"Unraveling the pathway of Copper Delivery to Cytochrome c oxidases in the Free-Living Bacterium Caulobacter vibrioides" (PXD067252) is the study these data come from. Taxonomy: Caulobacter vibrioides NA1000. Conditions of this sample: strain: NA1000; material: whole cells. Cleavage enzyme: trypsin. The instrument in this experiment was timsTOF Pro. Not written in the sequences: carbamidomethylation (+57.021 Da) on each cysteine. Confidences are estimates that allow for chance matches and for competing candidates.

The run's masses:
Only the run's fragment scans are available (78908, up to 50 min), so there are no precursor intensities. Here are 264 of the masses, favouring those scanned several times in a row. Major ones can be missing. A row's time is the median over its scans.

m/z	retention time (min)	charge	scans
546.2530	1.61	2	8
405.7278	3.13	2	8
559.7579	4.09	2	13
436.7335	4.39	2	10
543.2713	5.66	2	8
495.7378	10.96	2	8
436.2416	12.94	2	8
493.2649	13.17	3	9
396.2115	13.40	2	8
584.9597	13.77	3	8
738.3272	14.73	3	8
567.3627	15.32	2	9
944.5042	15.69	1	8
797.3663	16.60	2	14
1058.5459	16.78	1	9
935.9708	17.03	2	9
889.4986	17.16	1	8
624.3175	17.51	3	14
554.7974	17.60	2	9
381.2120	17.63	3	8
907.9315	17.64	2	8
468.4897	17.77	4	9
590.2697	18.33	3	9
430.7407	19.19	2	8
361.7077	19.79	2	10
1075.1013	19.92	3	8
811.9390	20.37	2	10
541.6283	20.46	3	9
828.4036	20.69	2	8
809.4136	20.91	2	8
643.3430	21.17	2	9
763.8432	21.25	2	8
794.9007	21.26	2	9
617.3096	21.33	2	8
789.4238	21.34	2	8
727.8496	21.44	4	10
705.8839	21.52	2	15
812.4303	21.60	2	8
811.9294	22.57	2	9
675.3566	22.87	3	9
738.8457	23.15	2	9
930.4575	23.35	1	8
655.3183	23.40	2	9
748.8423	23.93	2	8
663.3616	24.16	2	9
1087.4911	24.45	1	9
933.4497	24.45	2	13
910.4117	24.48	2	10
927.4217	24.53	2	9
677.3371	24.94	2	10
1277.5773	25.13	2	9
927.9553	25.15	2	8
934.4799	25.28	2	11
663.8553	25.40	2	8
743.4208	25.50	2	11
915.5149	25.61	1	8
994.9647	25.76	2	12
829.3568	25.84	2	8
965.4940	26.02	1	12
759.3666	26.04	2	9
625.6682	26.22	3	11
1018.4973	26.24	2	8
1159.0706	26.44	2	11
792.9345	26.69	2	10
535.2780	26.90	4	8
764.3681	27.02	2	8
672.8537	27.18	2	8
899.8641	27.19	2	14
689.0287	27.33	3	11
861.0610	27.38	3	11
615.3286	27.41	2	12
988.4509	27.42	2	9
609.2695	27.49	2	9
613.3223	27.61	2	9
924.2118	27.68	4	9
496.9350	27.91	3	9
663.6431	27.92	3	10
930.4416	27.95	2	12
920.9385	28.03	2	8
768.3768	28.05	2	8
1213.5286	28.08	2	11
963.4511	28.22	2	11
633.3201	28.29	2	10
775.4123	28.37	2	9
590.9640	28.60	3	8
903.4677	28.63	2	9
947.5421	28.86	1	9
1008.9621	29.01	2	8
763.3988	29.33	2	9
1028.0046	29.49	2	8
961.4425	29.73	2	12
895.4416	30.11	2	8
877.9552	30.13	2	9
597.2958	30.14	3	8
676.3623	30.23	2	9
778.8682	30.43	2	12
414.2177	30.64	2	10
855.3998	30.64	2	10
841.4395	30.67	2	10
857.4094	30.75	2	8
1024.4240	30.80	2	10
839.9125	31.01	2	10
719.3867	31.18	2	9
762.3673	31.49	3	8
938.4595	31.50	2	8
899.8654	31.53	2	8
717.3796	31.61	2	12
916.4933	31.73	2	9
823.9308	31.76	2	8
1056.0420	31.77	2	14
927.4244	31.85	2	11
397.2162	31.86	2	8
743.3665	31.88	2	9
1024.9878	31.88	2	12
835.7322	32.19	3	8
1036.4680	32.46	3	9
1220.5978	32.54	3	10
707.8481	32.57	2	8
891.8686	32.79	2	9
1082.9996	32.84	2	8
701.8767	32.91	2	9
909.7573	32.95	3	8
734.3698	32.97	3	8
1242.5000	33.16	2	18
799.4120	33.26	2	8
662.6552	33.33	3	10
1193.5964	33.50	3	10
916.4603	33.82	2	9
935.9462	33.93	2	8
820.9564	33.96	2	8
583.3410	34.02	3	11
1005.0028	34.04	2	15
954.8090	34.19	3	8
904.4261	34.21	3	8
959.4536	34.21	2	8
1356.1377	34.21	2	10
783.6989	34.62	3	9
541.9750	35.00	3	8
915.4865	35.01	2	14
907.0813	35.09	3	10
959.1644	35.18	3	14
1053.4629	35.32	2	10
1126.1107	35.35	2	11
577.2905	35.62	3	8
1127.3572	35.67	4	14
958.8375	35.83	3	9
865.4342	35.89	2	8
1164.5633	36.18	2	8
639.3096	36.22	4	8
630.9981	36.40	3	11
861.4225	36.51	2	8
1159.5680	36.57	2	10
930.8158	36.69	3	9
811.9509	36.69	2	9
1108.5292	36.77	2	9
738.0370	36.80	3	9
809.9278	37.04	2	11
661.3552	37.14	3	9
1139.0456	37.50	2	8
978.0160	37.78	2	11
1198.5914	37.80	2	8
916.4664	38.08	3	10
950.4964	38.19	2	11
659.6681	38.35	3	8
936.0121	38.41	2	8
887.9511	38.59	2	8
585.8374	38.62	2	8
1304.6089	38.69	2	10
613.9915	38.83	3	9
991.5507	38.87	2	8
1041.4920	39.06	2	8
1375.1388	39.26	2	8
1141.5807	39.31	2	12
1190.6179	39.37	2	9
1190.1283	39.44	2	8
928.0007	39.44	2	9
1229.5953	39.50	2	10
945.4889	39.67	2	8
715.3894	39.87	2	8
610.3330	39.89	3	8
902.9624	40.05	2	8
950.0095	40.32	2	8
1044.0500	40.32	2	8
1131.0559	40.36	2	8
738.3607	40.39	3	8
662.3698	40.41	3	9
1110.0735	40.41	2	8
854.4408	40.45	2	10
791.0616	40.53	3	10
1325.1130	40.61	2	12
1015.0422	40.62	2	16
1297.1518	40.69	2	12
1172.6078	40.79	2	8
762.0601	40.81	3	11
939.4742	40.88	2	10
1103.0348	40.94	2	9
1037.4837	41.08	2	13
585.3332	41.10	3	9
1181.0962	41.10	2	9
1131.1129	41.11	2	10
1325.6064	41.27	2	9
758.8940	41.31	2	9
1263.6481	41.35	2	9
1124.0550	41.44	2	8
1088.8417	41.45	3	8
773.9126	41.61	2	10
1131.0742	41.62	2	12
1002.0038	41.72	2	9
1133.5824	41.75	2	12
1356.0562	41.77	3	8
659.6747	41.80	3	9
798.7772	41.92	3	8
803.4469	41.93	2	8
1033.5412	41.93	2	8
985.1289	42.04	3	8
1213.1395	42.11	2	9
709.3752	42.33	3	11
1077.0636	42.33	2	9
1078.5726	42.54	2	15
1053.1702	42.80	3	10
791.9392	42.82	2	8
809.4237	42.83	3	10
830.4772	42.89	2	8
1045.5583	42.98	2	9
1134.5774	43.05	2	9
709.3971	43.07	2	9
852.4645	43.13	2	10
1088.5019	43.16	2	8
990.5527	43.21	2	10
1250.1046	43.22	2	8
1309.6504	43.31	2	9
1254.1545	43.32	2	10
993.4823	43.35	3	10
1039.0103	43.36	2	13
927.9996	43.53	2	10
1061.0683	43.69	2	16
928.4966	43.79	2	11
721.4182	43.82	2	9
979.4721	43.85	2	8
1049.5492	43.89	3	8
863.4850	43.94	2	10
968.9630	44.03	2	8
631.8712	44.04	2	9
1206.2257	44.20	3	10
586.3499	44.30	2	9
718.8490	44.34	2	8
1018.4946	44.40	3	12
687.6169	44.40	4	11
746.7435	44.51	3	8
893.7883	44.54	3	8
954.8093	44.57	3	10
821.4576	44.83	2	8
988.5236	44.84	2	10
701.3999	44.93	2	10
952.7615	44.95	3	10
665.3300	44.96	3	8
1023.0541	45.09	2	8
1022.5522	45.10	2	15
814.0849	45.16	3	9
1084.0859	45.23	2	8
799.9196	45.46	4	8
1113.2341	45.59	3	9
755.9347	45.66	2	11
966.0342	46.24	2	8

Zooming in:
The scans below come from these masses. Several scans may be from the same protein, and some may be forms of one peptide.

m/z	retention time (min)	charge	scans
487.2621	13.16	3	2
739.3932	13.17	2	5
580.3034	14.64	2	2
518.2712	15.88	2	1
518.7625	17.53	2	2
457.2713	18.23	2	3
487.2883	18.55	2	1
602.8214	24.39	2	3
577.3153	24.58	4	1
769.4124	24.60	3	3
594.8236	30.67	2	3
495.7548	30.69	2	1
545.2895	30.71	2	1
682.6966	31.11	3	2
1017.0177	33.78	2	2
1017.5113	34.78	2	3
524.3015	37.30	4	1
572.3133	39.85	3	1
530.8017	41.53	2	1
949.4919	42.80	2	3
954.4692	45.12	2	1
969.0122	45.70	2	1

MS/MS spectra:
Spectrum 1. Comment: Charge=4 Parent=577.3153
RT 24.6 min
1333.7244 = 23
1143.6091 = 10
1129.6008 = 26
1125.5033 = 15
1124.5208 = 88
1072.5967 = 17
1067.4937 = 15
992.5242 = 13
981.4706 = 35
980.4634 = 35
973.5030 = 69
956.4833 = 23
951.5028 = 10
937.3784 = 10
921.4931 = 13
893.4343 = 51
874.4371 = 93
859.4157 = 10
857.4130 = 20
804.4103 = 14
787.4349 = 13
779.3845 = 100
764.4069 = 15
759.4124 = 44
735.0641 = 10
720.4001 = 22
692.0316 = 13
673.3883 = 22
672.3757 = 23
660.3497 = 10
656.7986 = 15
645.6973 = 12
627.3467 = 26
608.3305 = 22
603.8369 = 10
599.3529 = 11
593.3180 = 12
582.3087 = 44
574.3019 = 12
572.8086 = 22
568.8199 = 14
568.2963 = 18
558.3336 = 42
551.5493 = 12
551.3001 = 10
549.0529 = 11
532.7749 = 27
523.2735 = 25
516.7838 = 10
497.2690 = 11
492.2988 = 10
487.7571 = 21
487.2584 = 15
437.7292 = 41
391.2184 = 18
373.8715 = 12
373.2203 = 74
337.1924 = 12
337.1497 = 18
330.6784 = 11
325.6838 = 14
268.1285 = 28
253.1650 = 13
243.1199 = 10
Peptide call: NKEAALHVSNVAVVDSNGKPTR
Est. probability: 90%
Alternatives: none found
Source protein: Large ribosomal subunit protein uL24 (rplX, B8H4E5)
Labelled peaks: 373.2203 is y3, 437.7292 is y8++, 487.2584 is y9++, 532.7749 is b10++, 558.3336 is y5, 572.8086 is parent-H2O++++, 582.3087 is b11++, 599.3529 is a6, 627.3467 is b6, 645.6973 is y19+++, 672.3757 is y6, 759.4124 is y7, 764.4069 is b7, 857.4130 is y8-NH3, 874.4371 is y8, 956.4833 is y9-NH3, 973.5030 is y9, 1143.6091 is y11, 1333.7244 is b13

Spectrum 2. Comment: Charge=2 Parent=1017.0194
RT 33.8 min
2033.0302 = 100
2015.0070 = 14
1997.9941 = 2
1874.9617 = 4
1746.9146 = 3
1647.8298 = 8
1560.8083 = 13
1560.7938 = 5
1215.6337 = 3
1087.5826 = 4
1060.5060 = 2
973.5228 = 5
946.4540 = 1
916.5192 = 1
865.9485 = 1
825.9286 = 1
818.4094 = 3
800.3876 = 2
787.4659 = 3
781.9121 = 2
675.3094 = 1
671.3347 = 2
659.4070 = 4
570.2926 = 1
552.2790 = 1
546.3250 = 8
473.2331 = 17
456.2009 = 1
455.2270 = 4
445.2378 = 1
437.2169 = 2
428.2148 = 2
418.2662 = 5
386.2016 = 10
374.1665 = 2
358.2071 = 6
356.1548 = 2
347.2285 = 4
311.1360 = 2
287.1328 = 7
Peptide call: ASQVSPTFQNGEQIQASLK
Est. probability: 99%
Alternatives: none found
Source protein: Uncharacterized protein (CCNA_00519, A0A0H3C615)
Labelled peaks: 287.1328 is b3, 347.2285 is y3, 358.2071 is a4, 386.2016 is b4, 418.2662 is y4, 428.2148 is GEQI internal, 445.2378 is a5, 455.2270 is b5-H2O, 456.2009 is b5-NH3, 473.2331 is b5, 546.3250 is y5, 552.2790 is b6-H2O, 570.2926 is b6, 659.4070 is y6, 671.3347 is b7, 787.4659 is y7, 800.3876 is b8-H2O, 818.4094 is b8, 916.5192 is y8, 946.4540 is b9, 973.5228 is y9, 1060.5060 is b10, 1087.5826 is y10, 1215.6337 is y11, 1560.8083 is y14, 1647.8298 is y15, 1746.9146 is y16, 1874.9617 is y17, 2033.0302 is parent

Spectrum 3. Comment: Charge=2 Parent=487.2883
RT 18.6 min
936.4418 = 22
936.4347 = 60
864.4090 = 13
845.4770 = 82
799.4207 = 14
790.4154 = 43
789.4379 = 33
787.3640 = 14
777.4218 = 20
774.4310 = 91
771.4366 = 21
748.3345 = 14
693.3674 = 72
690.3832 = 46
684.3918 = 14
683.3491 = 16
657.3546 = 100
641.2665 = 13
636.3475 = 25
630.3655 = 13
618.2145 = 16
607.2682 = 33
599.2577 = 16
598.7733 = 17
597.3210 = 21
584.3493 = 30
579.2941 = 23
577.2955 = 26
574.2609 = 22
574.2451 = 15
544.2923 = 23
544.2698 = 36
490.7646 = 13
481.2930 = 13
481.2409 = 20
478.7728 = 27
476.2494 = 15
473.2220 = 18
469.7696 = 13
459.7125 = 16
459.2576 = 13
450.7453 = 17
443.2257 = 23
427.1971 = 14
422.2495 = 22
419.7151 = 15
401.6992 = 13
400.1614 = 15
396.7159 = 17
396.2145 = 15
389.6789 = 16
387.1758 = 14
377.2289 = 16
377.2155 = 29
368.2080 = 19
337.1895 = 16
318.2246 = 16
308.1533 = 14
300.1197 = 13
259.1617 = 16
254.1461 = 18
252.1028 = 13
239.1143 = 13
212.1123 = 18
Peptide call: KAGADTLIGK
Est. probability: 98%
Alternatives: none found
Source protein: DUF2147 domain-containing protein (B7Z12_19520, A0A258CU41)
Labelled peaks: 377.2155 is b8-NH3++, 443.2257 is b5, 478.7728 is parent-NH3++, 544.2698 is b6, 657.3546 is b7, 774.4310 is y8, 845.4770 is y9

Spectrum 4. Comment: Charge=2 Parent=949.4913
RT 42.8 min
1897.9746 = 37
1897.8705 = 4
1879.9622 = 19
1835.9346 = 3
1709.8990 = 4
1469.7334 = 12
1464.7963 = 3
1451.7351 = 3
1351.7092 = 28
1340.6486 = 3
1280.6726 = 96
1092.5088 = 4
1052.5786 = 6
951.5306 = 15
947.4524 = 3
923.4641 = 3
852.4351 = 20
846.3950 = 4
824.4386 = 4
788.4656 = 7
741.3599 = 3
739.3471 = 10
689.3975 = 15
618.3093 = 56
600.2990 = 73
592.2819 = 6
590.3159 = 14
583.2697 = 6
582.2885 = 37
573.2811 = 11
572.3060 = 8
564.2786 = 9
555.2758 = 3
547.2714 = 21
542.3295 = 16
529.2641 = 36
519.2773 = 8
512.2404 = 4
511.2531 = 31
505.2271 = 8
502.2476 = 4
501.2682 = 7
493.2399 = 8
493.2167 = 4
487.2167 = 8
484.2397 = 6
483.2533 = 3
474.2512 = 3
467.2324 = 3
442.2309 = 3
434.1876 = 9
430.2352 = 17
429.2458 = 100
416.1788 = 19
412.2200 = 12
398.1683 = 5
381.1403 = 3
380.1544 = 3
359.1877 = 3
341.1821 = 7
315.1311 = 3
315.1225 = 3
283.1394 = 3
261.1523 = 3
Peptide call: STSGTLAPMTYVFIPANK
Est. probability: 99%
Alternatives: none found
Source protein: Phosphonates-binding protein (CCNA_00367, A0A0H3C4D8)
Labelled peaks: 261.1523 is y2, 283.1394 is PAN internal, 315.1311 is b4-H2O, 412.2200 is y4-NH3, 416.1788 is b5-H2O, 429.2458 is y4, 434.1876 is b5, 511.2531 is TYVF internal, 519.2773 is a6, 529.2641 is b6-H2O, 542.3295 is y5, 547.2714 is b6, 590.3159 is a7, 592.2819 is PMTYV internal, 600.2990 is b7-H2O, 618.3093 is b7, 689.3975 is y6, 739.3471 is PMTYVF internal, 788.4656 is y7, 846.3950 is b9, 947.4524 is b10, 951.5306 is y8, 1052.5786 is y9, 1092.5088 is b11-H2O, 1280.6726 is y11, 1351.7092 is y12, 1451.7351 is b14-H2O, 1464.7963 is y13, 1469.7334 is b14, 1709.8990 is y16, 1897.9746 is parent

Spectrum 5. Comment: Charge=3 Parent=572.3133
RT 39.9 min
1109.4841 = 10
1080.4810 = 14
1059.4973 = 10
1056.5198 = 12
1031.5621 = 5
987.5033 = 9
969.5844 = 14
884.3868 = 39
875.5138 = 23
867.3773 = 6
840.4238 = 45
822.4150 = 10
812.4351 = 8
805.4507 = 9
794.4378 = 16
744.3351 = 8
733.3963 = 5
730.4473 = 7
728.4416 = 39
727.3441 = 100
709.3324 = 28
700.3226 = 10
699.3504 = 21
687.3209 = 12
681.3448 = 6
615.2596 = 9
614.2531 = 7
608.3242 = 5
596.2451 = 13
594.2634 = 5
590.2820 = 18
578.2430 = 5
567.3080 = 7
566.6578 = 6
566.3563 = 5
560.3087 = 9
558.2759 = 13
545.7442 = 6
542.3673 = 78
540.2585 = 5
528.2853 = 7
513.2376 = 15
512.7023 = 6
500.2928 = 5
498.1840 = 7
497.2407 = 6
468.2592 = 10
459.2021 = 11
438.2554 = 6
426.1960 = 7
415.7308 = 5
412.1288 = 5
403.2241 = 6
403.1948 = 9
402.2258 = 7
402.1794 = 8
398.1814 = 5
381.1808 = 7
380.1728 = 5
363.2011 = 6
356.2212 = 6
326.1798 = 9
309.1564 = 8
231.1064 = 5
Peptide call: HPYESLIFWGLKPK
Est. probability: 90%
Alternatives: none found
Source protein: Methyltransferase (CCNA_02340, A0A0H3CA74)
Labelled peaks: 380.1728 is b3-H2O, 398.1814 is b3, 438.2554 is y7++, 542.3673 is y5, 590.2820 is PYESL internal, 596.2451 is b5-H2O, 614.2531 is b5, 709.3324 is b6-H2O, 727.3441 is b6, 728.4416 is y6, 822.4150 is b7-H2O, 840.4238 is b7, 875.5138 is y7, 987.5033 is b8

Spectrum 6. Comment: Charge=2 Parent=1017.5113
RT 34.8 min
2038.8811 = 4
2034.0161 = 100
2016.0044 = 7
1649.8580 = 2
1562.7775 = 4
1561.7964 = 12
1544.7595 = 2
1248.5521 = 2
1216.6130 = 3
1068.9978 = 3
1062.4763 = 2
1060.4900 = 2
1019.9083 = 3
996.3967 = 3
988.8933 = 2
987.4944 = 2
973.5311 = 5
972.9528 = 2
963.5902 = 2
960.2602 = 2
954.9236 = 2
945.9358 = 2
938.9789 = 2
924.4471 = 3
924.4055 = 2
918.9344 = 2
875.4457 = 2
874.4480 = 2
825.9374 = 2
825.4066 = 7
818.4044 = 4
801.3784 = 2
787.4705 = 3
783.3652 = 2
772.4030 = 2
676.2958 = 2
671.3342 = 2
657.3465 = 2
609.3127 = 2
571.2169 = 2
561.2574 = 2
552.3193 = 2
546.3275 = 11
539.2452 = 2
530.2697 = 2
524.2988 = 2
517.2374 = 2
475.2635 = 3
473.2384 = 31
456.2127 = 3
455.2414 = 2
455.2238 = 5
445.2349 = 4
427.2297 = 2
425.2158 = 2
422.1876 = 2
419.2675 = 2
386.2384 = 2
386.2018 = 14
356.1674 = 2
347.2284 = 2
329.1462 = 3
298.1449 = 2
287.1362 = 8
Relative to scan 2, this peptide measures about 0.98 Da heavier. Recurring here: scan 2's b4, b5, b7, b8, y3, y5, y7 and y9. Moved by the same mass: scan 2's y11 to 1216.6130, y14 to 1561.7964.
Peptide call: ASQVSPTFQN[Deamidated]GEQIQASLK
Est. probability: 90%
Alternatives: ASQVSPTFQ[Deamidated]NGEQIQASLK, 10%
Positional isomers that this scan does not fully resolve.
Source protein: Uncharacterized protein (CCNA_00519, A0A0H3C615)
Labelled peaks (top candidate): 287.1362 is b3, 347.2284 is y3, 386.2018 is b4, 455.2238 is b5-H2O, 456.2127 is b5-NH3, 473.2384 is b5, 546.3275 is y5, 671.3342 is b7, 772.4030 is y14-H2O++, 787.4705 is y7, 801.3784 is b8-NH3, 818.4044 is b8, 874.4480 is y16++, 973.5311 is y9, 1216.6130 is y11, 1544.7595 is y14-NH3, 1561.7964 is y14, 2034.0161 is parent

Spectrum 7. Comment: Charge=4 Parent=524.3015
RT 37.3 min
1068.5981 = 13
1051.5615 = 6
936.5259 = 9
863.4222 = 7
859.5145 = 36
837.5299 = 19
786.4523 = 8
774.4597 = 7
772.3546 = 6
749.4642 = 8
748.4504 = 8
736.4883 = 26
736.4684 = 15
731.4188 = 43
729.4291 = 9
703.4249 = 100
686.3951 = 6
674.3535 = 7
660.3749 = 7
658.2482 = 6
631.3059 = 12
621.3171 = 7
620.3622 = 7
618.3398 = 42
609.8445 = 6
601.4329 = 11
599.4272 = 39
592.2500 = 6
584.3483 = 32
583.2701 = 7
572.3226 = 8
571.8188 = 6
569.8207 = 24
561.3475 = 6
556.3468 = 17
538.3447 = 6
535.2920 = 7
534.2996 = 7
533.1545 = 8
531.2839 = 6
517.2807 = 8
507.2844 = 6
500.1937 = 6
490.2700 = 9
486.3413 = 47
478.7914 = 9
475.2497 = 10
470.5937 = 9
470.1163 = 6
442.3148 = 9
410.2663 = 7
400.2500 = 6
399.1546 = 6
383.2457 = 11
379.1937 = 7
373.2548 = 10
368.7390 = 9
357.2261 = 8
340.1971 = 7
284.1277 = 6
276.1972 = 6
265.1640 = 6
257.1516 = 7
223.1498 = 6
Peptide call: RLSIGGFKPADDTHLLVVR
Est. probability: 99%
Alternatives: none found
Source protein: Phosphonates-binding protein (CCNA_00367, A0A0H3C4D8)
Labelled peaks: 340.1971 is b3-NH3, 357.2261 is b3, 368.7390 is y6++, 373.2548 is y3, 410.2663 is y7-H2O++, 478.7914 is b9++, 486.3413 is y4, 534.2996 is y9++, 569.8207 is y10++, 571.8188 is b11++, 572.3226 is b11++ 13C, 584.3483 is b6, 599.4272 is y5, 618.3398 is y11++, 703.4249 is a7, 731.4188 is b7, 736.4883 is y6, 837.5299 is y7, 859.5145 is b8

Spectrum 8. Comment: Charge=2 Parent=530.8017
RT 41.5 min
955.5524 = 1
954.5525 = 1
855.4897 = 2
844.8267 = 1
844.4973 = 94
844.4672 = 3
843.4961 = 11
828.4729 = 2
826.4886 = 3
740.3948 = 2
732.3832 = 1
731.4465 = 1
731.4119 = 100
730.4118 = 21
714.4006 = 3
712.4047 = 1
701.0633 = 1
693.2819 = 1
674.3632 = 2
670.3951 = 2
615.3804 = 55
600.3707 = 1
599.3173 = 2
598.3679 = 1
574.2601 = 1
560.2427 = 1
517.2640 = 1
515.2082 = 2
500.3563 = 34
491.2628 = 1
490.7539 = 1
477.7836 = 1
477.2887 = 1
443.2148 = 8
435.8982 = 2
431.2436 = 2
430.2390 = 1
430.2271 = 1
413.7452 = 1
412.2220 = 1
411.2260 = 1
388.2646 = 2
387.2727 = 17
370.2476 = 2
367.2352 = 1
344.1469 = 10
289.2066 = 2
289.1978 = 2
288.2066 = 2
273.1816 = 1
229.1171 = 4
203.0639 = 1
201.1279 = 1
Peptide call: no confident match
Some peaks fit a peptide that may have been co-isolated: DVIDDLVLR, 2+, precursor 529.30. Ions: 387.2727 is y3, 443.2148 is b4, 500.3563 is y4, 615.3804 is y5, 730.4118 is y6, 843.4961 is y7

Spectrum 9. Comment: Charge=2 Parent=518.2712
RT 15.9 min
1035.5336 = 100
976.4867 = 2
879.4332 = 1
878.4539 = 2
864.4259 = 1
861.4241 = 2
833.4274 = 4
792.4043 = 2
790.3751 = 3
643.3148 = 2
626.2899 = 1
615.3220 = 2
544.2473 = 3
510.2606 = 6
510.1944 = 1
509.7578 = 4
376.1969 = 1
Peptide call: RSNGEVFAR
Est. probability: 90%
Alternatives: none found
Source protein: Phosphonates-binding protein (CCNA_00367, A0A0H3C4D8)
Labelled peaks: 376.1969 is y3-NH3, 509.7578 is parent-NH3++, 544.2473 is b5, 615.3220 is a6, 626.2899 is b6-NH3, 643.3148 is b6, 790.3751 is b7, 792.4043 is y7, 833.4274 is a8, 861.4241 is b8, 879.4332 is y8, 1035.5336 is parent

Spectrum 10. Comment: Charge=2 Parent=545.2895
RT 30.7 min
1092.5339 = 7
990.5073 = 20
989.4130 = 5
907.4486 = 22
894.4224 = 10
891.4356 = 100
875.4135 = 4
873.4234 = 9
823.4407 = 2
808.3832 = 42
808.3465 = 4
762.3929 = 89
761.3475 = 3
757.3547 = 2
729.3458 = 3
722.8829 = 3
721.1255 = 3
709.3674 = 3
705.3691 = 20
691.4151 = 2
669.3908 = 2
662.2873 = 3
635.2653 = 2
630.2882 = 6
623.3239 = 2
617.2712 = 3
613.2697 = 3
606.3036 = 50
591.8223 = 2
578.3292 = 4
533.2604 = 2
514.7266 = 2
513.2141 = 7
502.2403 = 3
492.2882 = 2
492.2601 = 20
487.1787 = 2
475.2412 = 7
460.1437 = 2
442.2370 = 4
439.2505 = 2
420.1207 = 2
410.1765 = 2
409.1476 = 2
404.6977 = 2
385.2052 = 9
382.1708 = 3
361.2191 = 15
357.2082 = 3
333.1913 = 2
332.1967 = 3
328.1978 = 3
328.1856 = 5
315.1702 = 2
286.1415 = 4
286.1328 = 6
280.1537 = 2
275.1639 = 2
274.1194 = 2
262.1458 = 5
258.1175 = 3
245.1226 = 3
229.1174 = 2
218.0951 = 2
Peptide call: VVEGVNMVSR
Est. probability: 99%
Alternatives: none found
Source protein: Large ribosomal subunit protein uL24 (rplX, B8H4E5)
Labelled peaks: 229.1174 is VE internal, 245.1226 is y2-NH3, 286.1415 is VEG internal, 328.1856 is b3, 361.2191 is y3, 385.2052 is b4, 492.2601 is y4, 606.3036 is y5, 705.3691 is y6, 762.3929 is y7, 873.4234 is y8-H2O, 891.4356 is y8, 990.5073 is y9

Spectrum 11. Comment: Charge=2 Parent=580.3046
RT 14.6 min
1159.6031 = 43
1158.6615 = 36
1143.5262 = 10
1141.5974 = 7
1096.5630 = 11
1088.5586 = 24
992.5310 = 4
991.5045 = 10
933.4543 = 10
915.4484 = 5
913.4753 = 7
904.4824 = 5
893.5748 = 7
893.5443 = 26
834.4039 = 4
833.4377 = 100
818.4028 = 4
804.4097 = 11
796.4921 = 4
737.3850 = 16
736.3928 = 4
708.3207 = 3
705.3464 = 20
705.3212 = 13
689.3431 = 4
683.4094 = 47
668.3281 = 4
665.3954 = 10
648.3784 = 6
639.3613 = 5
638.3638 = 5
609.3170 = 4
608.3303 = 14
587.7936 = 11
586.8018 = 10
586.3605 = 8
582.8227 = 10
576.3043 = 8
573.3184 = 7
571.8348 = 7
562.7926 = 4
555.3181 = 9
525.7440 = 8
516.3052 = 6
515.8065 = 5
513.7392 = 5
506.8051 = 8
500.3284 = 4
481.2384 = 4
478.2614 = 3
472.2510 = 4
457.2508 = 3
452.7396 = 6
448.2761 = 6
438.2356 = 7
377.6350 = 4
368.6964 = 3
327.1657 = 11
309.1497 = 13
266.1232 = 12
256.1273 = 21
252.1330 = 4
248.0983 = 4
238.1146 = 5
Peptide call: APSAPGAPQAHR
Est. probability: 99%
Alternatives: none found
Source protein: Tetracycline resistance protein (CCNA_01099, A0A0H3C5J3)
Labelled peaks: 238.1146 is b3-H2O, 256.1273 is b3, 327.1657 is b4, 368.6964 is y7++, 452.7396 is y9++, 481.2384 is b6, 608.3303 is y5, 736.3928 is y7, 833.4377 is y8, 904.4824 is y9, 991.5045 is y10, 1088.5586 is y11, 1159.6031 is parent

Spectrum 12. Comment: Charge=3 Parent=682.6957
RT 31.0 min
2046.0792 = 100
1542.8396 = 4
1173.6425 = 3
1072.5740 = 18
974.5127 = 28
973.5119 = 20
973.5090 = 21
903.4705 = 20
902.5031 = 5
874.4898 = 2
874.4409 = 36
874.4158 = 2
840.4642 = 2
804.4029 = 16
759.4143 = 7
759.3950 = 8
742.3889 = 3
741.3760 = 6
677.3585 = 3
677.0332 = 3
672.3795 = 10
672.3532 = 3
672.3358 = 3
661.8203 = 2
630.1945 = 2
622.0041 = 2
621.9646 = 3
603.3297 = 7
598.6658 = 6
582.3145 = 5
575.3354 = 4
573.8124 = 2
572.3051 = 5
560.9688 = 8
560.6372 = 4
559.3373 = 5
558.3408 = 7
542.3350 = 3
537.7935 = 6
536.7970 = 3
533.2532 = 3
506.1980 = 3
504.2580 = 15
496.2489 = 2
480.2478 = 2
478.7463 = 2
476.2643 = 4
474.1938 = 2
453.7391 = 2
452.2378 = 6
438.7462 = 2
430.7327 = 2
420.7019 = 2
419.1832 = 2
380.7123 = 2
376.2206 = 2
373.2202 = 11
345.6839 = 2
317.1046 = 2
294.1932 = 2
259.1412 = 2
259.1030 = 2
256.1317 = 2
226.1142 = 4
Relative to scan 1, the neutral mass is about 260.17 Da lighter. Recurring here: scan 1's y3, y5, y6, y7, y8 and y9.
Peptide call: [Glu->pyro-Glu]-EAALHVSNVAVVDSNGKPTR
Est. probability: 70%
Alternatives: another sequence or form, 30%
Source protein: Large ribosomal subunit protein uL24 (rplX, B8H4E5), if the peptide is right
Labelled peaks: 259.1030 is SNG internal, 259.1412 is y2-NH3, 345.6839 is b7++, 373.2202 is y3, 452.2378 is b9++, 476.2643 is a5, 478.7463 is b10-H2O++, 504.2580 is b5, 536.7970 is y10++, 558.3408 is y5, 572.3051 is y11++, 575.3354 is a6, 603.3297 is b6, 622.0041 is y18+++, 672.3532 is b7-H2O, 672.3795 is y6, 677.0332 is parent-NH3+++, 742.3889 is y7-NH3, 759.4143 is y7, 804.4029 is b8, 874.4409 is y8, 903.4705 is b9, 973.5090 is y9, 974.5127 is b10, 1072.5740 is y10, 1542.8396 is y15, 2046.0792 is parent

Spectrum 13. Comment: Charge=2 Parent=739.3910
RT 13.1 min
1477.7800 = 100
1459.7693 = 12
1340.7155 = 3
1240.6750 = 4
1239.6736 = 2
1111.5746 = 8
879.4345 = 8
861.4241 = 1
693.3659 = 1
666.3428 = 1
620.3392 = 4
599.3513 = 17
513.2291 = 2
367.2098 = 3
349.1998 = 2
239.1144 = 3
Peptide call: HTKPTQADPQGGIK
Est. probability: 90%
Alternatives: none found
Source protein: Large ribosomal subunit protein uL24 (rplX, B8H4E5)
Labelled peaks: 239.1144 is b2, 349.1998 is b3-H2O, 367.2098 is b3, 513.2291 is PTQAD internal, 599.3513 is y6, 620.3392 is y12++, 666.3428 is b13++, 693.3659 is b6, 861.4241 is b8-H2O, 879.4345 is b8, 1111.5746 is y11, 1239.6736 is y12, 1340.7155 is y13, 1477.7800 is parent

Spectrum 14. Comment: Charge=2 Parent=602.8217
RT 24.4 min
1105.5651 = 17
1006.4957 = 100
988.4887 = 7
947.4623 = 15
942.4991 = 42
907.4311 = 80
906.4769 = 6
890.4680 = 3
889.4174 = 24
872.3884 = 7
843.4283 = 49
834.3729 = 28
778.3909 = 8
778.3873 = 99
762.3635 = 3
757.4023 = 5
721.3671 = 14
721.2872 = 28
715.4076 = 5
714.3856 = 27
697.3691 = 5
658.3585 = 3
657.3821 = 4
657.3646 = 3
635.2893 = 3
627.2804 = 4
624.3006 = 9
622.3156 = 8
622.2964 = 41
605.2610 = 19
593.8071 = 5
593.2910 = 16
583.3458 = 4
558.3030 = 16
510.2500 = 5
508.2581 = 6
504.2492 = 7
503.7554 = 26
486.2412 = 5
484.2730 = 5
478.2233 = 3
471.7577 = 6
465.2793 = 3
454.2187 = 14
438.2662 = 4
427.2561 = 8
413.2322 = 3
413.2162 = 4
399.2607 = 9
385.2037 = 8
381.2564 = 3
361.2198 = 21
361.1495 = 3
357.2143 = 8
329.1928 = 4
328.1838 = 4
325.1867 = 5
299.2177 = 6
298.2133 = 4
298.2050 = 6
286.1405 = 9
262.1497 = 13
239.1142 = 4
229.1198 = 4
Against scan 10, the neutral mass is about 115.06 Da heavier. Recurring here: scan 10's y3. Moved by the same mass: scan 10's y5 to 721.3671 (y6 here), y8 to 1006.4957 (y9 here), y9 to 1105.5651 (y10 here).
Peptide call: VVVEGVNM[Oxidation]VSR
Est. probability: 99%
Alternatives: none found
Source protein: Large ribosomal subunit protein uL24 (rplX, B8H4E5)
Labelled peaks: 229.1198 is VE internal, 262.1497 is y2, 286.1405 is VEG internal, 298.2133 is b3, 361.2198 is y3, 399.2607 is a4, 427.2561 is b4, 454.2187 is y8++, 471.7577 is y9-CH4SO++, 484.2730 is b5, 503.7554 is y9++, 508.2581 is y4, 558.3030 is y5-CH4SO, 583.3458 is b6, 622.2964 is y5, 657.3646 is y6-CH4SO, 714.3856 is y7-CH4SO, 721.3671 is y6, 778.3873 is y7, 843.4283 is y8-CH4SO, 889.4174 is y8-H2O, 907.4311 is y8, 942.4991 is y9-CH4SO, 988.4887 is y9-H2O, 1006.4957 is y9, 1105.5651 is y10

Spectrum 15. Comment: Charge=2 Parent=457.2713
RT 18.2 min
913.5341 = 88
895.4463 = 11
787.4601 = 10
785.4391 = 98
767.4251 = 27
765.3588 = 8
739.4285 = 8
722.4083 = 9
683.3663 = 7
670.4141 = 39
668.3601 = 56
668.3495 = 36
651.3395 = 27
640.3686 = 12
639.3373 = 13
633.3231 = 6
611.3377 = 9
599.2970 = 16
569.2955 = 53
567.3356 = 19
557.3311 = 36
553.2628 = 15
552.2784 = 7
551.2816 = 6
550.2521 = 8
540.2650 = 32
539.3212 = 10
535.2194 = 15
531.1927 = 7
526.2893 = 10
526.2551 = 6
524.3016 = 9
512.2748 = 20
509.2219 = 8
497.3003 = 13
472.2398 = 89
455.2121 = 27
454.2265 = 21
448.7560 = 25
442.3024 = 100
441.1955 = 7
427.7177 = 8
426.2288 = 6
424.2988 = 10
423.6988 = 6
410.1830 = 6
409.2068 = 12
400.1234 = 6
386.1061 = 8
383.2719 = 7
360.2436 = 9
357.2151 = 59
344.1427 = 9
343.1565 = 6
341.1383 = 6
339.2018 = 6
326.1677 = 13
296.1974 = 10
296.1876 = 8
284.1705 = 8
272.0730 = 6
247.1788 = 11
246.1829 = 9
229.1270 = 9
Peptide call: KDIDPVVK
Est. probability: 99%
Alternatives: none found
Source protein: Phosphonates-binding protein (CCNA_00367, A0A0H3C4D8)
Labelled peaks: 246.1829 is y2, 296.1974 is PVV internal, 326.1677 is b6-NH3++, 339.2018 is b3-H2O, 344.1427 is DID internal, 357.2151 is b3, 441.1955 is DIDP internal, 442.3024 is y4, 448.7560 is parent-NH3++, 454.2265 is b4-H2O, 455.2121 is b4-NH3, 472.2398 is b4, 539.3212 is y5-H2O, 551.2816 is b5-H2O, 557.3311 is y5, 569.2955 is b5, 640.3686 is a6, 651.3395 is b6-NH3, 668.3601 is b6, 670.4141 is y6, 767.4251 is b7, 785.4391 is y7, 913.5341 is parent

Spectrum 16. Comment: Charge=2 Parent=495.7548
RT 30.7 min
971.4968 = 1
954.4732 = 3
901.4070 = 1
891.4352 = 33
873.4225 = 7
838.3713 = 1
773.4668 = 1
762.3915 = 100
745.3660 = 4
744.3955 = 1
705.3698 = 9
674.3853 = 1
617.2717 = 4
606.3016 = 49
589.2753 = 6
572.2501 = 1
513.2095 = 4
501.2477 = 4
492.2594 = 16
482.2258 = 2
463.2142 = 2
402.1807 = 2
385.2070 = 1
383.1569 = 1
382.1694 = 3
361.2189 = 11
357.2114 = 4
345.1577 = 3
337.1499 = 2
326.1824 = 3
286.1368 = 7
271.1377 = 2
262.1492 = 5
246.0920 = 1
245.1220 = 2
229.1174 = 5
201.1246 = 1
Compared with scan 10, the neutral mass is about 99.07 Da lighter. The peaks in common include that scan's y3, y4, y5, y6, y7 and y8. Shifted by that mass: that scan's b3 to 229.1174 (b2 here), b4 to 286.1368 (b3 here).
Peptide call: VEGVNMVSR
Est. probability: 99%
Alternatives: none found
Source protein: Large ribosomal subunit protein uL24 (rplX, B8H4E5)
Labelled peaks: 201.1246 is a2, 229.1174 is b2, 245.1220 is y2-NH3, 246.0920 is NM internal, 262.1492 is y2, 271.1377 is GVN internal, 286.1368 is b3, 345.1577 is VNM internal, 357.2114 is a4, 361.2189 is y3, 385.2070 is b4, 402.1807 is GVNM internal, 482.2258 is b5-NH3, 492.2594 is y4, 589.2753 is y5-NH3, 606.3016 is y5, 705.3698 is y6, 745.3660 is y7-NH3, 762.3915 is y7, 873.4225 is y8-H2O, 891.4352 is y8

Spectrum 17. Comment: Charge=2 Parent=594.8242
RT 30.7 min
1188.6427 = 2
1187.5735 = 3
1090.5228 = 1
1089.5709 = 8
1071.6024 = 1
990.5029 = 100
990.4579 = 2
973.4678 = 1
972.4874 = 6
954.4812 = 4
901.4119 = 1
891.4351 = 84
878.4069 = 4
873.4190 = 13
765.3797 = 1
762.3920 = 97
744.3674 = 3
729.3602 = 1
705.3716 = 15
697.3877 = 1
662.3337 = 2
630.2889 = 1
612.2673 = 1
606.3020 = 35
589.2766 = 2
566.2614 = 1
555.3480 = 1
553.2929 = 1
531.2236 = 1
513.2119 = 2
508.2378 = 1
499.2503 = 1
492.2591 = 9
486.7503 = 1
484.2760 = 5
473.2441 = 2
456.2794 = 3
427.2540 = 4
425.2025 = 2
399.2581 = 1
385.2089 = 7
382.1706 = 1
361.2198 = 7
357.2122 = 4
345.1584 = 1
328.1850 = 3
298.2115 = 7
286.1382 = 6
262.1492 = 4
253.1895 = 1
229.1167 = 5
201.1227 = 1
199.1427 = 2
Relative to scan 14, this peptide measures about 15.99 Da lighter. The peaks in common include that scan's b3, b4, b5, y2 and y3. Moved by the same mass: scan 14's y4 to 492.2591, y5 to 606.3020, y6 to 705.3716, y7 to 762.3920, y8 to 891.4351.
Peptide call: VVVEGVNMVSR
Est. probability: 99%
Alternatives: none found
Source protein: Large ribosomal subunit protein uL24 (rplX, B8H4E5)
Labelled peaks: 199.1427 is b2, 201.1227 is VE-CO internal, 229.1167 is VE internal, 262.1492 is y2, 286.1382 is VEG internal, 298.2115 is b3, 328.1850 is VVE internal, 345.1584 is VNM internal, 361.2198 is y3, 385.2089 is VVEG internal, 399.2581 is a4, 427.2540 is b4, 456.2794 is a5, 484.2760 is b5, 486.7503 is y9-H2O++, 492.2591 is y4, 589.2766 is y5-NH3, 606.3020 is y5, 697.3877 is b7, 705.3716 is y6, 762.3920 is y7, 873.4190 is y8-H2O, 891.4351 is y8, 972.4874 is y9-H2O, 973.4678 is y9-NH3, 990.5029 is y9, 1089.5709 is y10, 1188.6427 is parent

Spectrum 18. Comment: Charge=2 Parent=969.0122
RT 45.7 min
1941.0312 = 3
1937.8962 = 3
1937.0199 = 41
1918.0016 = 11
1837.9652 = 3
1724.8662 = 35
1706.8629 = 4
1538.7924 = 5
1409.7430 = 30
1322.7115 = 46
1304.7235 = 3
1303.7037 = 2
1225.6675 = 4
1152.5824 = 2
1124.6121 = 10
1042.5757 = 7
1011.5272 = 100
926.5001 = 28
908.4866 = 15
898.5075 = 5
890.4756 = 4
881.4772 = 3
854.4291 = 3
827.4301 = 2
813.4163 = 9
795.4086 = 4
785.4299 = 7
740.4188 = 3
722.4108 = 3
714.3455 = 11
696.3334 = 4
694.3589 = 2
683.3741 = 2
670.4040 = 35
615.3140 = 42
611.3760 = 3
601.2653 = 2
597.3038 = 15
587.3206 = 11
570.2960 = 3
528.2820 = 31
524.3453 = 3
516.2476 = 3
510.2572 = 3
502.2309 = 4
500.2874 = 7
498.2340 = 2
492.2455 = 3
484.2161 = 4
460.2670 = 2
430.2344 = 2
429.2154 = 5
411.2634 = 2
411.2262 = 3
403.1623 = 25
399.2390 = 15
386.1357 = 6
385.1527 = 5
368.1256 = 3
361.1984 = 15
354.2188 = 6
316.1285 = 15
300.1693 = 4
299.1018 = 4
Peptide call: VIWESPTLPEDPLVWR
Est. probability: 50%
Alternatives: VIWESPTLPEDPIVWR, 50%
The sequence fits with Ile and with Leu.
Source protein: Phosphonates-binding protein (CCNA_00367, A0A0H3C4D8)
Labelled peaks (top candidate): 300.1693 is IW internal, 316.1285 is WE internal, 361.1984 is y2, 385.1527 is WES-H2O internal, 399.2390 is b3, 403.1623 is WES internal, 429.2154 is IWE internal, 460.2670 is y3, 500.2874 is a4, 516.2476 is IWES internal, 528.2820 is b4, 587.3206 is a5, 597.3038 is b5-H2O, 615.3140 is b5, 670.4040 is y5, 694.3589 is b6-H2O, 785.4299 is y6, 795.4086 is b7-H2O, 813.4163 is b7, 854.4291 is y14-NH3++, 898.5075 is a8, 908.4866 is b8-H2O, 926.5001 is b8, 1011.5272 is y8, 1124.6121 is y9, 1225.6675 is y10, 1322.7115 is y11, 1409.7430 is y12, 1538.7924 is y13, 1706.8629 is y14-H2O, 1724.8662 is y14, 1837.9652 is y15, 1937.0199 is parent

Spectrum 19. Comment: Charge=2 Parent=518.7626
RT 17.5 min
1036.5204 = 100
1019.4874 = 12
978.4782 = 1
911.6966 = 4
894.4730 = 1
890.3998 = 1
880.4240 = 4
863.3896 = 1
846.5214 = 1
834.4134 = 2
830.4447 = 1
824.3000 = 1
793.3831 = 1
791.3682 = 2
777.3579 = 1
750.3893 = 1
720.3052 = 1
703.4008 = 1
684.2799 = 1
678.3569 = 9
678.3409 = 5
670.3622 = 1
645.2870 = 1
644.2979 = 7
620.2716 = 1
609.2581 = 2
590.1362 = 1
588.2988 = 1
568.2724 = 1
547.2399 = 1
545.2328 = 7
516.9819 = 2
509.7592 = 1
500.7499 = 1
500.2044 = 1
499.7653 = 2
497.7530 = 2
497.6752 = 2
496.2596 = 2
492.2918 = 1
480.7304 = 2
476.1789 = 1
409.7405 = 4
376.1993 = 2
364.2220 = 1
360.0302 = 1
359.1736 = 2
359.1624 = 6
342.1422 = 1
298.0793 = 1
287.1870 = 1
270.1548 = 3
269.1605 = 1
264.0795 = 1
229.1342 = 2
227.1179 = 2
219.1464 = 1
Relative to scan 9, the neutral mass is about 0.98 Da heavier. Moved by the same mass: that scan's b5 to 545.2328, b6 to 644.2979, b7 to 791.3682, y7 to 793.3831, y8 to 880.4240.
Peptide call: RSN[Deamidated]GEVFAR
Est. probability: 99%
Alternatives: none found
Source protein: Phosphonates-binding protein (CCNA_00367, A0A0H3C4D8)
Labelled peaks: 227.1179 is b2-NH3, 342.1422 is b3-NH3, 359.1624 is b3, 376.1993 is y3-NH3, 492.2918 is y4, 509.7592 is parent-H2O++, 545.2328 is b5, 644.2979 is b6, 678.3569 is y6, 791.3682 is b7, 793.3831 is y7, 863.3896 is y8-NH3, 880.4240 is y8, 1036.5204 is parent

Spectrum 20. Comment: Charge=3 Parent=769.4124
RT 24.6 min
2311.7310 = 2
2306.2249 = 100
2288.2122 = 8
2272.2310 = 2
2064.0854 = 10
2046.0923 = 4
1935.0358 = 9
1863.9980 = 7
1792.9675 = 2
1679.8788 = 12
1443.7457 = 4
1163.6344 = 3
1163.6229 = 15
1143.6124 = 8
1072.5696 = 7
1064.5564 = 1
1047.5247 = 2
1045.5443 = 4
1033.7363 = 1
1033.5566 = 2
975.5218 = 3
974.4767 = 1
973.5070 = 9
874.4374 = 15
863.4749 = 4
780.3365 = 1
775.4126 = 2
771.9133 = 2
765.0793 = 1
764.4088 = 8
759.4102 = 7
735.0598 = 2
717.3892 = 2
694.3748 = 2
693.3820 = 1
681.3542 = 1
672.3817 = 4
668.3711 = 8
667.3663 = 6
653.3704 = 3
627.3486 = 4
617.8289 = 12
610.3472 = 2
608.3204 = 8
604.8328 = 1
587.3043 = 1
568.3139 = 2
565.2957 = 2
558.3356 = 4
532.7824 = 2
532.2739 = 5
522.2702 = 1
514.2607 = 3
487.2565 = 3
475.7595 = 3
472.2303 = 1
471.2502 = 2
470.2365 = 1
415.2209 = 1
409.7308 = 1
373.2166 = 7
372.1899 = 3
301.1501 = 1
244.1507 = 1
The same neutral mass as scan 1, in a different charge state and at about the same time. The peaks in common include that scan's y3, y5, y6, y7, y8, y9, y9++ and y11.
Peptide call: NKEAALHVSNVAVVDSNGKPTR
Est. probability: 99%
Alternatives: none found
Source protein: Large ribosomal subunit protein uL24 (rplX, B8H4E5)
Labelled peaks: 301.1501 is VSN internal, 372.1899 is b3, 373.2166 is y3, 475.7595 is b9++, 487.2565 is y9++, 514.2607 is b5, 532.7824 is b10++, 558.3356 is y5, 617.8289 is b12++, 627.3486 is b6, 667.3663 is b13++, 672.3817 is y6, 759.4102 is y7, 764.4088 is b7, 771.9133 is y15++, 863.4749 is b8, 874.4374 is y8, 973.5070 is y9, 1047.5247 is b10-NH3, 1064.5564 is b10, 1072.5696 is y10, 1143.6124 is y11, 1163.6229 is b11, 1443.7457 is y14, 1679.8788 is y16, 1792.9675 is y17, 1863.9980 is y18, 1935.0358 is y19, 2046.0923 is y20-H2O, 2064.0854 is y20, 2306.2249 is parent

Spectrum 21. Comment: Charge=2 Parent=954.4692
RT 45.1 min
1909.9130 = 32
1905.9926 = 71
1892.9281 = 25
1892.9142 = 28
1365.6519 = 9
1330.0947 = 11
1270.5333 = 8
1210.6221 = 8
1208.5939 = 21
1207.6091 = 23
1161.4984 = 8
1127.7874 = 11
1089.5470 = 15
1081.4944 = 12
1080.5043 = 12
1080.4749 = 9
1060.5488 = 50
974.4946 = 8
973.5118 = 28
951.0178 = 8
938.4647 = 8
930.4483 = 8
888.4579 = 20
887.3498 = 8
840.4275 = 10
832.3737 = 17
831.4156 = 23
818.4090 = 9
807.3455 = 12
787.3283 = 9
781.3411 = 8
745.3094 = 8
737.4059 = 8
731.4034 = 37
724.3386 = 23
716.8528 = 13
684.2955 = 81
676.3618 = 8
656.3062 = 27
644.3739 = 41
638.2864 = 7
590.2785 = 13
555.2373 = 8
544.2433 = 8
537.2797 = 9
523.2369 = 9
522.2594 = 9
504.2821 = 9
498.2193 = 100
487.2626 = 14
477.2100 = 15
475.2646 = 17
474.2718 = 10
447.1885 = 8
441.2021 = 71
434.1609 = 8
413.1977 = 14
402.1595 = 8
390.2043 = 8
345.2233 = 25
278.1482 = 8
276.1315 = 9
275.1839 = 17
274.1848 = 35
Peptide call: QTDLGWFSNQSGLEAVR
Est. probability: 99%
Alternatives: none found
Source protein: Phosphonates-binding protein (CCNA_00367, A0A0H3C4D8)
Labelled peaks: 274.1848 is y2, 345.2233 is y3, 441.2021 is b4-NH3, 474.2718 is y4, 477.2100 is FSNQ internal, 487.2626 is y9++, 498.2193 is b5-NH3, 522.2594 is y10-NH3++, 644.3739 is y6, 684.2955 is b6-NH3, 716.8528 is y13-H2O++, 731.4034 is y7, 831.4156 is y15-NH3++, 973.5118 is y9, 1060.5488 is y10, 1207.6091 is y11

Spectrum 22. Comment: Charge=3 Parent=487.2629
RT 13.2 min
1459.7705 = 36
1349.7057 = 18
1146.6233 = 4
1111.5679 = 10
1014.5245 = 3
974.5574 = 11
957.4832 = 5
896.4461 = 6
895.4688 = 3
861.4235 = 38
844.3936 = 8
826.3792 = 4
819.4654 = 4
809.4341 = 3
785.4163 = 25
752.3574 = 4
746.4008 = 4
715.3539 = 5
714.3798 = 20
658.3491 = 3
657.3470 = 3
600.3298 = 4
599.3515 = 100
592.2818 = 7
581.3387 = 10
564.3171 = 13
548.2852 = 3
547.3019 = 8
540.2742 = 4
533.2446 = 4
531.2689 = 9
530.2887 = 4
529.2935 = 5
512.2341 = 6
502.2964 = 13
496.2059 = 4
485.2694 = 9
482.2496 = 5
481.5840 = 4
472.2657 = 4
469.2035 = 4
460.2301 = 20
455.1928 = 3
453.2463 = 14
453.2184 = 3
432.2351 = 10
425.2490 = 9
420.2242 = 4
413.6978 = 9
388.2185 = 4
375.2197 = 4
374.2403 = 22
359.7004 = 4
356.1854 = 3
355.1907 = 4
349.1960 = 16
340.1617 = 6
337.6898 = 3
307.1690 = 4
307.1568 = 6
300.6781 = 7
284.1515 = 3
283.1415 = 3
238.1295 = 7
Relative to scan 13, the neutral mass is about 18.00 Da lighter. Recurring here: scan 13's y6 and y11. Shifted by that mass: that scan's b8 to 861.4235.
Peptide call: HT[Dehydrated]KPTQADPQGGIK
Est. probability: 80%
Alternatives: another sequence or form, 20%
Source protein: Large ribosomal subunit protein uL24 (rplX, B8H4E5), if the peptide is right
Labelled peaks: 283.1415 is PQG internal, 340.1617 is PQGG internal, 349.1960 is b3, 374.2403 is y4, 453.2463 is PQGGI internal, 481.5840 is parent-NH3+++, 485.2694 is y5-NH3, 502.2964 is y5, 529.2935 is b5-H2O, 547.3019 is b5, 592.2818 is b12-NH3++, 599.3515 is y6, 657.3470 is b6-H2O, 714.3798 is y7, 746.4008 is b7, 785.4163 is y8, 844.3936 is b8-NH3, 861.4235 is b8, 895.4688 is y9-H2O, 896.4461 is y9-NH3, 1014.5245 is y10, 1111.5679 is y11, 1459.7705 is parent

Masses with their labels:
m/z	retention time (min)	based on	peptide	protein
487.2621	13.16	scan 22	HT[Dehydrated]KPTQADPQGGIK (uncertain)	rplX, if the peptide is right
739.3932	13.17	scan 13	HTKPTQADPQGGIK	rplX
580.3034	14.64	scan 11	APSAPGAPQAHR	Tetracycline resistance protein (A0A0H3C5J3)
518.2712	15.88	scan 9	RSNGEVFAR	Phosphonates-binding protein (A0A0H3C4D8)
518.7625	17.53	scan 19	RSN[Deamidated]GEVFAR	Phosphonates-binding protein (A0A0H3C4D8)
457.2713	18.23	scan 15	KDIDPVVK	Phosphonates-binding protein (A0A0H3C4D8)
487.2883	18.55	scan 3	KAGADTLIGK	DUF2147 domain-containing protein (A0A258CU41)
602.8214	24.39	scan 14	VVVEGVNM[Oxidation]VSR	rplX
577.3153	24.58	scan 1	NKEAALHVSNVAVVDSNGKPTR	rplX
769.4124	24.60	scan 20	NKEAALHVSNVAVVDSNGKPTR	rplX
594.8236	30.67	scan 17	VVVEGVNMVSR	rplX
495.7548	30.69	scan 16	VEGVNMVSR	rplX
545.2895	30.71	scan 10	VVEGVNMVSR	rplX
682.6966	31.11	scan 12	[Glu->pyro-Glu]-EAALHVSNVAVVDSNGKPTR (uncertain)	rplX, if the peptide is right
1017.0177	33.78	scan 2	ASQVSPTFQNGEQIQASLK	Uncharacterized protein (A0A0H3C615)
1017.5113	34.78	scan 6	ASQVSPTFQN[Deamidated]GEQIQASLK (site uncertain)	Uncharacterized protein (A0A0H3C615)
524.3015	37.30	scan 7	RLSIGGFKPADDTHLLVVR	Phosphonates-binding protein (A0A0H3C4D8)
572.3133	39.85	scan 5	HPYESLIFWGLKPK	Methyltransferase (A0A0H3CA74)
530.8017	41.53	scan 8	unassigned	-
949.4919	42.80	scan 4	STSGTLAPMTYVFIPANK	Phosphonates-binding protein (A0A0H3C4D8)
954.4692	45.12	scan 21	QTDLGWFSNQSGLEAVR	Phosphonates-binding protein (A0A0H3C4D8)
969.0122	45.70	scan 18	VIWESPTLPEDPLVWR (I or L uncertain)	Phosphonates-binding protein (A0A0H3C4D8)

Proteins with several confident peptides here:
- Scans 1, 10, 13, 14, 16, 17 and 20: 5 peptides of Large ribosomal subunit protein uL24 (rplX, B8H4E5). These scans cover residues 35-81 of its 104 residues. Scans 12 and 22 may belong here too.
- Scans 4, 7, 9, 15, 18, 19 and 21: 6 peptides of Phosphonates-binding protein (CCNA_00367, A0A0H3C4D8). These scans cover residues 86-111, 155-172, 224-247 and 274-292 of its 341 residues.